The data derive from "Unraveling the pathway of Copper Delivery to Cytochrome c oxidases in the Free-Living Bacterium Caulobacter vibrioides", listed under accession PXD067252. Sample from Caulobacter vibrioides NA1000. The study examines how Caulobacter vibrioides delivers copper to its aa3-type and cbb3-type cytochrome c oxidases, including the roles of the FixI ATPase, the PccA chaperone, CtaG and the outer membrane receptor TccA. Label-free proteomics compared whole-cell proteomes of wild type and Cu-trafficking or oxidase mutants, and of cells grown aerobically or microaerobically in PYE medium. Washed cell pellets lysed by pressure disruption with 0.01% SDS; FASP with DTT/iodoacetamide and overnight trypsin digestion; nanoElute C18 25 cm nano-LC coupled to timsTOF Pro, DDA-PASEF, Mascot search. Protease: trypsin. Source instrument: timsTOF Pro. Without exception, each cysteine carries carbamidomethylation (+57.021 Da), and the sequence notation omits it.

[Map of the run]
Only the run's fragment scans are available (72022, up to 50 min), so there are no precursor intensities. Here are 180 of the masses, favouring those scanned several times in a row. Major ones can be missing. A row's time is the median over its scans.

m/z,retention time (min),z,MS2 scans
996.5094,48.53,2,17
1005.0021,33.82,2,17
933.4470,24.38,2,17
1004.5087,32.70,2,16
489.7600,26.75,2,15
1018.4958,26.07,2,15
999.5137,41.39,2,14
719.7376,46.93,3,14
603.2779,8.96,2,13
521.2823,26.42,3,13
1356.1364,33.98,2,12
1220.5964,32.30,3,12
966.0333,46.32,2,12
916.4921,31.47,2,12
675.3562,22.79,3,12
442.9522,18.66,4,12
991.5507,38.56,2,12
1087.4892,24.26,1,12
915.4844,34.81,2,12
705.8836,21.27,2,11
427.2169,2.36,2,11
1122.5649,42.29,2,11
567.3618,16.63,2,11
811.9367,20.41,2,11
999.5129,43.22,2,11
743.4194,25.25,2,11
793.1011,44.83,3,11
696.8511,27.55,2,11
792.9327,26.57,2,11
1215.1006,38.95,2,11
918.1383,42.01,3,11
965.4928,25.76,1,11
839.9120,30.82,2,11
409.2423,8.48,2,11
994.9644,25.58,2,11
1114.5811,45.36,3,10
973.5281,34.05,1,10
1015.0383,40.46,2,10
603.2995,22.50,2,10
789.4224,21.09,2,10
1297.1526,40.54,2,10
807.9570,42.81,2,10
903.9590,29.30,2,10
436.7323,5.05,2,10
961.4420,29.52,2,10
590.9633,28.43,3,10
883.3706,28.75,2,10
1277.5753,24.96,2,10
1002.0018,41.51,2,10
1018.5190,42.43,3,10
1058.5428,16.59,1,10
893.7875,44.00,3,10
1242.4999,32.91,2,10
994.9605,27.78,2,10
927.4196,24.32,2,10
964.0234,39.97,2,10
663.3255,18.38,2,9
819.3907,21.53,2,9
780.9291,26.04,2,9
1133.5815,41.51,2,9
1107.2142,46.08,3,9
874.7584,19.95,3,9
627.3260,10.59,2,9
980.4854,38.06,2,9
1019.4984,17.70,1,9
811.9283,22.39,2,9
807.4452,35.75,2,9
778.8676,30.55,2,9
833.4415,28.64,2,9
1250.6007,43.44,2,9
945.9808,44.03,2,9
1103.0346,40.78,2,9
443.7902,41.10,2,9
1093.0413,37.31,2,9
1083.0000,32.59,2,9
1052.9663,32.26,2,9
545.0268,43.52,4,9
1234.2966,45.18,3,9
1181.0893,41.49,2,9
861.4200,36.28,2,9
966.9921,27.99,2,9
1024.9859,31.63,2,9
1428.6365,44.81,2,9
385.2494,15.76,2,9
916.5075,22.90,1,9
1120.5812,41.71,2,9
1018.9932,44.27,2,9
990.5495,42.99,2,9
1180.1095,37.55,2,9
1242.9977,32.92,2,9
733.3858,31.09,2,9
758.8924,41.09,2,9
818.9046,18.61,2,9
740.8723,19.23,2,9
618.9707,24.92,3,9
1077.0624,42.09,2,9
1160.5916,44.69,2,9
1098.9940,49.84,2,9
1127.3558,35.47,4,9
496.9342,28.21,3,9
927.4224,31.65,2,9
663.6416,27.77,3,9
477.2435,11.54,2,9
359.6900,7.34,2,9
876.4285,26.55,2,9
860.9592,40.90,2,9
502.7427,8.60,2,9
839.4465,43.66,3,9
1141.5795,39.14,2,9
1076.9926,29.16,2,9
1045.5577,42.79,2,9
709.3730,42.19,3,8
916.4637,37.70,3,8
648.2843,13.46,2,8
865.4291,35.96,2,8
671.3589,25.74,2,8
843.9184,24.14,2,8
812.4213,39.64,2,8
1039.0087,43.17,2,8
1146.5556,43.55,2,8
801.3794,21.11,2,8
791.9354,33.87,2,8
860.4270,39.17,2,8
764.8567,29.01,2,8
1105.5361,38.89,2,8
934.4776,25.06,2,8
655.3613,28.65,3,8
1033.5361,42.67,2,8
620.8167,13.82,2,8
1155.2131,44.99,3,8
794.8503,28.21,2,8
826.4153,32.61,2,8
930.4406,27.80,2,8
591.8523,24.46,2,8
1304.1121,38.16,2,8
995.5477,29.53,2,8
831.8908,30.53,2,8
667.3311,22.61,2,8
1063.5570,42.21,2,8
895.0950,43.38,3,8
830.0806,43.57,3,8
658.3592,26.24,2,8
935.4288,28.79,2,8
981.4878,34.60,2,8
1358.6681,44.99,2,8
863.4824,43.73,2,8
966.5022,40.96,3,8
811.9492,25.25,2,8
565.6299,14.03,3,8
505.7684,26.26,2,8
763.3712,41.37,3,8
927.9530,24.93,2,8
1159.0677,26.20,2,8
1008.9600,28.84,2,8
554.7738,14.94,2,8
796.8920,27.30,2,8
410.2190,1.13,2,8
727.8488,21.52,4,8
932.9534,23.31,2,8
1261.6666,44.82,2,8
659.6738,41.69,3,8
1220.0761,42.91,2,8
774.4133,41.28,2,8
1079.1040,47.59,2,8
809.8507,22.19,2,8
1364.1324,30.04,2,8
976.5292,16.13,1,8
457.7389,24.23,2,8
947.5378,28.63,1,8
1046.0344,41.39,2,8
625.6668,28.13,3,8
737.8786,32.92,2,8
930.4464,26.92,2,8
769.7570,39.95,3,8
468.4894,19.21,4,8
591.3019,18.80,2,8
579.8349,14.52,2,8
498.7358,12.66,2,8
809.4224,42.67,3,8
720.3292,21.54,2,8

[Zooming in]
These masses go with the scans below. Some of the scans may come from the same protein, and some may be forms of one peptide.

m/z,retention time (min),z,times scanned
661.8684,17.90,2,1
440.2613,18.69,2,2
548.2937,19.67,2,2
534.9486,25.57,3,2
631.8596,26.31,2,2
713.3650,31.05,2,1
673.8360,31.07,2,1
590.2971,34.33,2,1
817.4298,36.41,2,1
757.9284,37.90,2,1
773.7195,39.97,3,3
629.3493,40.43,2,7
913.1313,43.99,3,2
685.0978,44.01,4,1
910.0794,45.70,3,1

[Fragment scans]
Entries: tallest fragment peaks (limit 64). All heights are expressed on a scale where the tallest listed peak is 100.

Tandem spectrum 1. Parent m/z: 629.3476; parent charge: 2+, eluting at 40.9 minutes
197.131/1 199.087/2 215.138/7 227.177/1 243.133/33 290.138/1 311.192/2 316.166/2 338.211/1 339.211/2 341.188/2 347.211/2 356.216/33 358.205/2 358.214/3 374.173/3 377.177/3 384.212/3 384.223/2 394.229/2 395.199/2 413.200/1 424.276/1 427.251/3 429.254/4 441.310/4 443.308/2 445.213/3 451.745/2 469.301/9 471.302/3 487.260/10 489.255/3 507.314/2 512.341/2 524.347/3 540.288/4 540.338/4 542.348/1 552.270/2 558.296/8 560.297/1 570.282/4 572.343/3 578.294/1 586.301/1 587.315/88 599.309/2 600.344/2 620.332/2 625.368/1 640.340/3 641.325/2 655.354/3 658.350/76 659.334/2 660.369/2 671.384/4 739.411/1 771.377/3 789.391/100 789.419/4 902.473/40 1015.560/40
Fragment annotation: 215.138 (a2), 243.133 (b2), 316.166 (internal-LMA), 338.211 (b3-H2O), 356.216 (b3), 358.214 (internal-LLM), 377.177 (y3), 395.199 (y7 2+), 413.200 (internal-PISD), 429.254 (internal-LLMA), 451.745 (y8 2+), 469.301 (b4), 487.260 (internal-ELLM), 570.282 (y5-NH3), 572.343 (a5), 587.315 (y5), 600.344 (b5), 640.340 (y6-H2O), 641.325 (y6-NH3), 658.350 (y6), 671.384 (b6), 771.377 (y7-H2O), 789.391 (y7), 902.473 (y8), 1015.560 (y9)
Proposed sequence: LELLMAPISDR
How sure: 99%
Protein: Tetratricopeptide repeat family protein (CCNA_00141, A0A0H3C4K3)

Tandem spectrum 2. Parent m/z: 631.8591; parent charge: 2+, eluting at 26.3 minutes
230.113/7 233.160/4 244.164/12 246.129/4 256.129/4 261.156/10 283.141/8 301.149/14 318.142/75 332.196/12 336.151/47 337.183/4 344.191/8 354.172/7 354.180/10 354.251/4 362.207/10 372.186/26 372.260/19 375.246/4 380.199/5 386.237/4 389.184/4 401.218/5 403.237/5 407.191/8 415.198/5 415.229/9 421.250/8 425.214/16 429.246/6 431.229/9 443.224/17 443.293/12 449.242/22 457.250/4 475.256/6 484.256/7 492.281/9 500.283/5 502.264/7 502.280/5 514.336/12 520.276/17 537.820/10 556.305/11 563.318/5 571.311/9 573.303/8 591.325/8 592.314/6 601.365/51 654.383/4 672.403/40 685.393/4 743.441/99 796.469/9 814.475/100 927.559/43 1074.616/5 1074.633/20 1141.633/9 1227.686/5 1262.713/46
Fragment annotation: 230.113 (internal-AAS), 244.164 (y2), 301.149 (internal-AAAS), 318.142 (b3-H2O), 332.196 (internal-FLA), 336.151 (b3), 354.251 (y3-H2O), 362.207 (internal-TFL), 372.260 (y3), 431.229 (b4-H2O), 443.293 (y4), 449.242 (b4), 492.281 (a5), 502.264 (b5-H2O), 514.336 (y5), 520.276 (b5), 537.820 (y11 2+), 563.318 (a6), 573.303 (b6-H2O), 591.325 (b6), 601.365 (y6), 654.383 (y7-H2O), 672.403 (y7), 743.441 (y8), 796.469 (y9-H2O), 814.475 (y9), 927.559 (y10), 1074.633 (y11), 1262.713 (precursor)
Proposed sequence: STFLAAASAAKPK
How sure: 99%
Protein: GTPase Obg/CgtA (cgtA, B8GYI7)

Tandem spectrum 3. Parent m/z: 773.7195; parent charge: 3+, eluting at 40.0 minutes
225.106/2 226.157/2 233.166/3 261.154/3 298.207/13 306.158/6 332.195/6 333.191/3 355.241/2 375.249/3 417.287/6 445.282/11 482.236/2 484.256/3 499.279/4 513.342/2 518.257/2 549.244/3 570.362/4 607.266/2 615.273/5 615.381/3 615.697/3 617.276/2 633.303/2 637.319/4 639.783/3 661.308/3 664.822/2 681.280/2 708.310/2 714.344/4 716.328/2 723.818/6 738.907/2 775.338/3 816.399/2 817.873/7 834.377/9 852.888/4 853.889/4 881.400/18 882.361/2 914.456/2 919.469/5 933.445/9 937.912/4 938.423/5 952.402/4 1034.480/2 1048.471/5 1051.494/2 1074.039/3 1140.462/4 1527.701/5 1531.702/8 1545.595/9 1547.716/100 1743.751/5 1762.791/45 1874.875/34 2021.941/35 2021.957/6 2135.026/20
Fragment annotation: 298.207 (b3), 306.158 (y2), 417.287 (a4), 445.282 (b4), 549.244 (y4), 615.381 (b6), 852.888 (y15 2+), 881.400 (y16 2+), 952.402 (y7), 1140.462 (y9), 1874.875 (y17), 2021.941 (y18), 2135.026 (y19)
Proposed sequence: ALLFLGAGSVIHGMHHEQDMR
How sure: 90%
Protein: NADH-quinone oxidoreductase chain L (nuoL, A0A0H3C8S0)

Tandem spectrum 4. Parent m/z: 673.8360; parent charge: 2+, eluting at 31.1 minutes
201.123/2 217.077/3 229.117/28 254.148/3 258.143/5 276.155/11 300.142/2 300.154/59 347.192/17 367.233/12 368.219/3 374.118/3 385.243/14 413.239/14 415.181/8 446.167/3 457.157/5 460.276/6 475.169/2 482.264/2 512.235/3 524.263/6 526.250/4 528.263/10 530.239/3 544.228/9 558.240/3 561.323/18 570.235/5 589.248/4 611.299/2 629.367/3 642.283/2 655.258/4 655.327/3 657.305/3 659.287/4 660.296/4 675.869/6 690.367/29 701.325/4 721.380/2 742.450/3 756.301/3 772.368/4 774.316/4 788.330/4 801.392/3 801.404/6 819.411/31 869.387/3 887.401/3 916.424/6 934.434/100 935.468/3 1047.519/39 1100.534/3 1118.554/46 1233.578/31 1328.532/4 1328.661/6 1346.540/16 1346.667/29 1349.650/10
Fragment annotation: 201.123 (a2), 229.117 (b2), 258.143 (y2-H2O), 276.155 (y2), 300.154 (b3), 347.192 (y3), 374.118 (internal-DEE), 385.243 (a4), 413.239 (b4), 415.181 (internal-DALD), 460.276 (y4), 475.169 (internal-DEET), 524.263 (y9 2+), 528.263 (b5), 561.323 (y5), 657.305 (b6), 690.367 (y6), 801.404 (y7-H2O), 819.411 (y7), 869.387 (b8-H2O), 887.401 (b8), 916.424 (y8-H2O), 934.434 (y8), 1047.519 (y9), 1100.534 (y10-H2O), 1118.554 (y10), 1233.578 (y11), 1346.667 (precursor)
Proposed sequence: IDALDEETLAEK
How sure: 99%
Protein: GTPase Obg/CgtA (cgtA, B8GYI7)

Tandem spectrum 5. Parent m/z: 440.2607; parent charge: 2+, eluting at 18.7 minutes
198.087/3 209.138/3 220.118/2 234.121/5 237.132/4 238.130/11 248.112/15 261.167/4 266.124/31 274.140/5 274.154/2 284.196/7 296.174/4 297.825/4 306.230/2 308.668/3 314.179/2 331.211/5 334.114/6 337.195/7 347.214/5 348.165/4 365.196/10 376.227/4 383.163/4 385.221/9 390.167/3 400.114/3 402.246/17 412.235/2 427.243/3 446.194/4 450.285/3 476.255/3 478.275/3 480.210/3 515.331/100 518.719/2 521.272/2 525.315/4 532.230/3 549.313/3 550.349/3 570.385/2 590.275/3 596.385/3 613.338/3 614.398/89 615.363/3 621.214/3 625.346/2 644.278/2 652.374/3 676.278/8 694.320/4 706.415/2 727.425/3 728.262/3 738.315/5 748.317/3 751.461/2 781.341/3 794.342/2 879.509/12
Fragment annotation: 209.138 (internal-HV-CO), 237.132 (internal-HV), 238.130 (a3), 248.112 (b3-H2O), 266.124 (b3), 284.196 (internal-VIA), 314.179 (y3-NH3), 331.211 (y3), 337.195 (a4), 365.196 (b4), 376.227 (y7 2+), 385.221 (y4-NH3), 402.246 (y4), 450.285 (a5), 478.275 (b5), 515.331 (y5), 549.313 (b6), 614.398 (y6), 751.461 (y7)
Proposed sequence: GAHVIAVGR
How sure: 99%
Protein: Short chain dehydrogenase (CCNA_01728, A0A0H3C836)

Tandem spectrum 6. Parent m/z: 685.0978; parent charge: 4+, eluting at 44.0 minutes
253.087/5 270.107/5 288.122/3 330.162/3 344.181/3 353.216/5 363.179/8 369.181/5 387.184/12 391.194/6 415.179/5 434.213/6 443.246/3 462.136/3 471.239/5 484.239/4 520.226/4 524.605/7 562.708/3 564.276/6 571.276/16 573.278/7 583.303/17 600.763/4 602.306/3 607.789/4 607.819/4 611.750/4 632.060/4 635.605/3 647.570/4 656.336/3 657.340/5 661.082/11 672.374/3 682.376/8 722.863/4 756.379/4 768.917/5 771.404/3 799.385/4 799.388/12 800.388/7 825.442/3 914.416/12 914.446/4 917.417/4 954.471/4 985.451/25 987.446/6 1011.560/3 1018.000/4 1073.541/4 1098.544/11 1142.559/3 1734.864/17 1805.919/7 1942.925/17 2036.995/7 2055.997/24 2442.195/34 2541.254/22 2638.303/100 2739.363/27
Fragment annotation: 344.181 (internal-ETL), 353.216 (b4), 363.179 (y3), 387.184 (internal-VGTE), 391.194 (y7-H2O 2+), 415.179 (internal-ADLD), 434.213 (y4), 484.239 (internal-PVGTE), 571.276 (y5), 583.303 (b6), 682.376 (b7), 799.388 (y7), 800.388 (y7 iso1), 914.416 (y8), 985.451 (y9), 1098.544 (y10), 1142.559 (y20 2+), 1942.925 (y17), 2055.997 (y18), 2442.195 (y22), 2541.254 (y23), 2638.303 (y24)
Proposed sequence: VPVGTEVLEEDKETLIADLDHAGMR
How sure: 99%
Protein: GTPase Obg/CgtA (cgtA, B8GYI7)

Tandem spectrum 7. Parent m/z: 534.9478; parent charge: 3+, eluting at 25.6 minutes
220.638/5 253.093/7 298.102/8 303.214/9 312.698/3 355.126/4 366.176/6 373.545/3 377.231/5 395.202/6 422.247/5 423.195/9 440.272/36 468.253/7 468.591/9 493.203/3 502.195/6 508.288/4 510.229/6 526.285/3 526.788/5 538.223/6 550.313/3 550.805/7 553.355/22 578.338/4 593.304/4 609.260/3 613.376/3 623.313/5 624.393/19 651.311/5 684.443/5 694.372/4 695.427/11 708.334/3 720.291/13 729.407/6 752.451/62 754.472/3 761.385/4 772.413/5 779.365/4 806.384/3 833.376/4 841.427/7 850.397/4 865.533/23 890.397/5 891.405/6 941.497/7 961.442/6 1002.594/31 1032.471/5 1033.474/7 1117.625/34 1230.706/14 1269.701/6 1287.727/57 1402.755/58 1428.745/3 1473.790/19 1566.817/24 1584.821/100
Fragment annotation: 220.638 (y3 2+), 253.093 (internal-DH), 298.102 (b3-H2O), 303.214 (y2), 312.698 (y5 2+), 355.126 (b4-H2O), 366.176 (internal-LDH), 423.195 (internal-GLDH), 440.272 (y3), 468.253 (y13 3+), 468.591 (y13 3+ iso1), 550.313 (y10-H2O 2+), 550.805 (y10-NH3 2+), 553.355 (y4), 624.393 (y5), 695.427 (y6), 720.291 (b7-H2O), 752.451 (y7), 833.376 (b8-H2O), 865.533 (y8), 890.397 (b9-H2O), 961.442 (b10-H2O), 1002.594 (y9), 1032.471 (b11-H2O), 1117.625 (y10), 1230.706 (y11), 1287.727 (y12), 1402.755 (y13), 1473.790 (y14)
Proposed sequence: EADGLDHLGAAIHKR
How sure: 99%
Protein: Short chain dehydrogenase (CCNA_01728, A0A0H3C836)

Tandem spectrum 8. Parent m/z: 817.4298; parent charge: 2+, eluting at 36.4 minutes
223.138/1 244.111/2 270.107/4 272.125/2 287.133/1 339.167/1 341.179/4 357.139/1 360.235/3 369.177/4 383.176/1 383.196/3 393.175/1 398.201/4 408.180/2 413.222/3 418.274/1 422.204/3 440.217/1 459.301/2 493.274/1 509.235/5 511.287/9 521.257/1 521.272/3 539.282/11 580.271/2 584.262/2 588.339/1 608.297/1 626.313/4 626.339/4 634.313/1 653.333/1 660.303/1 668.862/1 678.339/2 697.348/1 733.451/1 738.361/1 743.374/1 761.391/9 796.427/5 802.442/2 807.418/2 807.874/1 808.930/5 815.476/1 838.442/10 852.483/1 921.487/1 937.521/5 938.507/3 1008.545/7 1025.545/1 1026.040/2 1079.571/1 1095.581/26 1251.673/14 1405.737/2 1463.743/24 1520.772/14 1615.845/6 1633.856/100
Fragment annotation: 270.107 (internal-GPD), 272.125 (internal-DGV), 360.235 (y3), 369.177 (internal-PDGV), 383.196 (b4), 422.204 (b5-H2O), 440.217 (b5), 459.301 (y4), 511.287 (a6), 521.272 (b6-H2O), 539.282 (b6), 588.339 (y5), 608.297 (b7-H2O), 626.313 (b7), 626.339 (y12 2+), 697.348 (b8), 796.427 (b9), 808.930 (precursor-NH3 2+), 838.442 (y7), 937.521 (y8), 1008.545 (y9), 1095.581 (y10), 1251.673 (y12), 1463.743 (y14), 1520.772 (y15), 1633.856 (precursor)
Proposed sequence: LGPDGVSAVSYEVGKR
How sure: 99%
Protein: NADH-quinone oxidoreductase chain L (nuoL, A0A0H3C8S0)

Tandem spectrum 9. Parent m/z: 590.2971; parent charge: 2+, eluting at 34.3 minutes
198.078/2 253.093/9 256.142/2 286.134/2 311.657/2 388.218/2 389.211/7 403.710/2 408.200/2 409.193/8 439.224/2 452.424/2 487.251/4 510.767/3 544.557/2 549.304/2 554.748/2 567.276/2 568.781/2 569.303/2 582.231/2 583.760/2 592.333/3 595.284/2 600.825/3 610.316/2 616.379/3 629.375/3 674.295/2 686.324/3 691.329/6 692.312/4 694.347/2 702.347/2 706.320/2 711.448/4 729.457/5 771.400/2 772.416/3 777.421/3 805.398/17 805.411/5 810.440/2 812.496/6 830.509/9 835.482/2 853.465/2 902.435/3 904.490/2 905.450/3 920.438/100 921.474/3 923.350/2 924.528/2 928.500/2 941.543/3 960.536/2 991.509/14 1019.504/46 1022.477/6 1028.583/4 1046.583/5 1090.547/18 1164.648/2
Fragment annotation: 253.093 (b2), 409.193 (b3), 771.400 (y7), 805.411 (b6), 902.435 (b7-H2O), 920.438 (b7), 991.509 (a8), 1019.504 (b8), 1090.547 (b9)
Proposed sequence: DHRPWLDVAA
How sure: 98%
Protein: Tetratricopeptide repeat family protein (CCNA_00141, A0A0H3C4K3)

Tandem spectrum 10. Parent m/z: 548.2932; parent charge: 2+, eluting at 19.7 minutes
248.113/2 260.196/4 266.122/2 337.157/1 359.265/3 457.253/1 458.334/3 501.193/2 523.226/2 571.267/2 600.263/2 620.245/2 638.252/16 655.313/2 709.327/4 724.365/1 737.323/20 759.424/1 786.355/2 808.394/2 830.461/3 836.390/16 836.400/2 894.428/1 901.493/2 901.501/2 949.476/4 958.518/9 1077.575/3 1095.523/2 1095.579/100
Fragment annotation: 248.113 (b3-H2O), 260.196 (y2), 266.122 (b3), 337.157 (b4), 359.265 (y3), 458.334 (y4), 523.226 (b6), 620.245 (b7-H2O), 638.252 (b7), 709.327 (a8), 737.323 (b8), 759.424 (y7), 808.394 (a9), 830.461 (y8), 836.390 (b9), 901.501 (y9), 949.476 (b10), 958.518 (y10), 1095.579 (precursor)
Proposed sequence: HGAAGEDVVLK
How sure: 99%
Protein: GTPase Obg/CgtA (cgtA, B8GYI7)

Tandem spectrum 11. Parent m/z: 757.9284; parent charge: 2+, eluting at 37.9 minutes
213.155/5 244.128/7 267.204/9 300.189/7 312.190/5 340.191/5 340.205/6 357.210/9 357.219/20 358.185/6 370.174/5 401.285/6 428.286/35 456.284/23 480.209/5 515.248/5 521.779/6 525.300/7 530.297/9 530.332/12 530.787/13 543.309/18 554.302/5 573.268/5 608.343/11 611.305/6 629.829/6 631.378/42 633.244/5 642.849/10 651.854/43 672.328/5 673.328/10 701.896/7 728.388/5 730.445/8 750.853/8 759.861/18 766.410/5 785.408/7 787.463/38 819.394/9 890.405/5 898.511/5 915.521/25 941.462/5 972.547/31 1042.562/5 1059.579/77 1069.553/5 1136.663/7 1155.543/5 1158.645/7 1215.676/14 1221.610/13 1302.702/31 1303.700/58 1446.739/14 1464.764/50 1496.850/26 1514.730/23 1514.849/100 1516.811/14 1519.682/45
Fragment annotation: 244.128 (internal-VSG), 300.189 (b3), 357.210 (b4), 401.285 (y3), 428.286 (a5), 456.284 (b5), 521.779 (y10-NH3 2+), 525.300 (b6-H2O), 530.297 (y10 2+), 530.332 (y4), 543.309 (b6), 608.343 (y12 2+), 631.378 (y5), 642.849 (y13-H2O 2+), 651.854 (y13 2+), 728.388 (b8), 730.445 (y6), 785.408 (b9), 787.463 (y7), 898.511 (y8-NH3), 915.521 (y8), 972.547 (y9), 1042.562 (y10-NH3), 1059.579 (y10), 1158.645 (y11), 1215.676 (y12), 1302.702 (y13), 1514.849 (precursor)
Proposed sequence: LVSGVSGQGVTELLR
How sure: 99%
Protein: GTPase Obg/CgtA (cgtA, B8GYI7)

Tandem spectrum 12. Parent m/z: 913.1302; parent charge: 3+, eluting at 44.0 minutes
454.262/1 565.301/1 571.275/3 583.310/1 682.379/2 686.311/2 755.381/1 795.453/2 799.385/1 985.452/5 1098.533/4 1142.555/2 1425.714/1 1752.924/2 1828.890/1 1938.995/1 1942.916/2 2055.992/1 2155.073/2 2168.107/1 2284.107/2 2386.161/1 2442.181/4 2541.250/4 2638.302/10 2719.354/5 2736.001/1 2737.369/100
The same neutral mass as scan 6, at another charge and at about the same time. Shared peaks include that scan's y9, y10, y17, y18, y20 2+, y22, y23 and y24.
Fragment annotation: 454.262 (b5), 565.301 (b6-H2O), 571.275 (y5), 583.310 (b6), 682.379 (b7), 686.311 (y6), 755.381 (b14-NH3 2+), 795.453 (b8), 799.385 (y7), 985.452 (y9), 1098.533 (y10), 1142.555 (y20 2+), 1425.714 (b13), 1752.924 (b16), 1938.995 (b18), 1942.916 (y17), 2055.992 (y18), 2155.073 (y19), 2284.107 (y20), 2442.181 (y22), 2541.250 (y23), 2638.302 (y24), 2737.369 (precursor)
Proposed sequence: VPVGTEVLEEDKETLIADLDHAGMR
How sure: 99%
Protein: GTPase Obg/CgtA (cgtA, B8GYI7)

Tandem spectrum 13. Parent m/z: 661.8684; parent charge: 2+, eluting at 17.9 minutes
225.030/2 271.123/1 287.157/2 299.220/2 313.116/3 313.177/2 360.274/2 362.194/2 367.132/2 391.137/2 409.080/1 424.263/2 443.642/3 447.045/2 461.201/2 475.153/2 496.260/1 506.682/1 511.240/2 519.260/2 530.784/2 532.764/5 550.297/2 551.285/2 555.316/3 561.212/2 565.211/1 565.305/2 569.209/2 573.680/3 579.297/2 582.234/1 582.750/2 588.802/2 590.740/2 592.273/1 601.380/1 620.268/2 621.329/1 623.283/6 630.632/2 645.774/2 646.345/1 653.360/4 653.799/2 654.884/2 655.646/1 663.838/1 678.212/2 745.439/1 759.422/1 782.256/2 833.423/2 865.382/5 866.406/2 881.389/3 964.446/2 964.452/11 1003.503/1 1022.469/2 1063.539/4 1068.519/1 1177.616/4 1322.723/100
Against scan 10, the neutral mass is about 227.15 Da heavier. Recurring here: scan 10's y7. Moved by the same mass: that scan's b8 to 964.452 (b10 here), b9 to 1063.539 (b11 here).
Fragment annotation: 588.802 (b12 2+), 621.329 (b7), 653.360 (precursor-NH3 2+), 759.422 (y7), 865.382 (b9), 964.452 (b10), 1063.539 (b11)
Proposed sequence: ARHGAAGEDVVLK
How sure: 90%
Protein: GTPase Obg/CgtA (cgtA, B8GYI7)

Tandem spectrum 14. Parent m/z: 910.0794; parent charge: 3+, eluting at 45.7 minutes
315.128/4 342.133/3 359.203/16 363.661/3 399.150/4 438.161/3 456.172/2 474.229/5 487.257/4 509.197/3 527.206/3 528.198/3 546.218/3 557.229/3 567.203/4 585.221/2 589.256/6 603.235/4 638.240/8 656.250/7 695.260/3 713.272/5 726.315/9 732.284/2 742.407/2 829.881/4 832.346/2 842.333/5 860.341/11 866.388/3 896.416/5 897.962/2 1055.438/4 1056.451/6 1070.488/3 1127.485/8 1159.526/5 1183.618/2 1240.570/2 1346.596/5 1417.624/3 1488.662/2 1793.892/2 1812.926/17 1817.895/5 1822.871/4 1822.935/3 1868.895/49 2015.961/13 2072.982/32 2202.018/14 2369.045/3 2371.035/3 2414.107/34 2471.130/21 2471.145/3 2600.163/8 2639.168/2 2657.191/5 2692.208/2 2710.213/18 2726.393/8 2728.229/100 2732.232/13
Fragment annotation: 315.128 (b4), 359.203 (y3), 363.661 (y6 2+), 399.150 (internal-EGPD), 474.229 (y4), 487.257 (internal-PLFE), 509.197 (b6-H2O), 527.206 (b6), 546.218 (internal-PDEGF), 589.256 (y5), 638.240 (b7-H2O), 656.250 (b7), 695.260 (b8-H2O), 713.272 (b8), 726.315 (y6), 829.881 (y15 2+), 832.346 (a9), 842.333 (b9-H2O), 860.341 (b9), 896.416 (y8), 1056.451 (y9), 1127.485 (y10), 1240.570 (y11), 1346.596 (b13), 1417.624 (b14), 1488.662 (b15), 1868.895 (y17), 2015.961 (y18), 2072.982 (y19), 2202.018 (y20), 2414.107 (y22), 2471.130 (y23), 2600.163 (y24), 2639.168 (y25-H2O), 2657.191 (y25), 2728.229 (precursor)
Proposed sequence: AGEGPDEGFPLFEAALACAVHDDPSR
How sure: 99%
Protein: Tetratricopeptide repeat family protein (CCNA_00141, A0A0H3C4K3)

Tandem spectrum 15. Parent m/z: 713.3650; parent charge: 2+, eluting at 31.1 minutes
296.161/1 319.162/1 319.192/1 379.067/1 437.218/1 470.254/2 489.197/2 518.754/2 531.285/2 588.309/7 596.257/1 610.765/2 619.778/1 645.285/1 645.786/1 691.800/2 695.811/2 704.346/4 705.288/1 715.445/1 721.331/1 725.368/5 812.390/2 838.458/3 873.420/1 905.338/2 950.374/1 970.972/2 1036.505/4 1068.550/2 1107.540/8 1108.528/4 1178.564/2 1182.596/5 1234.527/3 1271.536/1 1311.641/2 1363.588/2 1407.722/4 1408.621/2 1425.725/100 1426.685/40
Fragment annotation: 319.192 (y3), 437.218 (b8 2+), 518.754 (b9 2+), 873.420 (b8), 1036.505 (b9), 1107.540 (b10), 1178.564 (b11), 1182.596 (y11), 1425.725 (precursor)
Proposed sequence: SRPAFWGAYAATK
How sure: 90%
Protein: Short chain dehydrogenase (CCNA_01728, A0A0H3C836)

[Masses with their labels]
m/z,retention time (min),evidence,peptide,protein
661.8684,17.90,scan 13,ARHGAAGEDVVLK,cgtA
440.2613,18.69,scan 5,GAHVIAVGR,Short chain dehydrogenase (A0A0H3C836)
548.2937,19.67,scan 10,HGAAGEDVVLK,cgtA
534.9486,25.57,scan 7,EADGLDHLGAAIHKR,Short chain dehydrogenase (A0A0H3C836)
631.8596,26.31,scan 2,STFLAAASAAKPK,cgtA
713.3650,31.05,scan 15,SRPAFWGAYAATK,Short chain dehydrogenase (A0A0H3C836)
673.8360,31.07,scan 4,IDALDEETLAEK,cgtA
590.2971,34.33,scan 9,DHRPWLDVAA,Tetratricopeptide repeat family protein (A0A0H3C4K3)
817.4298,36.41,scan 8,LGPDGVSAVSYEVGKR,nuoL
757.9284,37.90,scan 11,LVSGVSGQGVTELLR,cgtA
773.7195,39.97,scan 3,ALLFLGAGSVIHGMHHEQDMR,nuoL
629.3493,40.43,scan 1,LELLMAPISDR,Tetratricopeptide repeat family protein (A0A0H3C4K3)
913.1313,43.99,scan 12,VPVGTEVLEEDKETLIADLDHAGMR,cgtA
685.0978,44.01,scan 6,VPVGTEVLEEDKETLIADLDHAGMR,cgtA
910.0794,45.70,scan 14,AGEGPDEGFPLFEAALACAVHDDPSR,Tetratricopeptide repeat family protein (A0A0H3C4K3)

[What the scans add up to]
- Scans 1, 9 and 14: 3 peptides of Tetratricopeptide repeat family protein (CCNA_00141, A0A0H3C4K3). These scans cover residues 13-38, 174-184 and 221-230 of its 271 residues.
- Scans 2, 4, 6, 10, 11, 12 and 13: 6 peptides of GTPase Obg/CgtA (cgtA, B8GYI7). These scans cover residues 77-114, 173-185, 282-293 and 307-321 of its 354 residues.
- Scans 3 and 8: 2 peptides of NADH-quinone oxidoreductase chain L (nuoL, A0A0H3C8S0). These scans cover residues 351-371 and 639-654 of its 686 residues.
- Scans 5, 7 and 15: 3 peptides of Short chain dehydrogenase (CCNA_01728, A0A0H3C836). These scans cover residues 35-43, 72-86 and 154-166 of its 251 residues.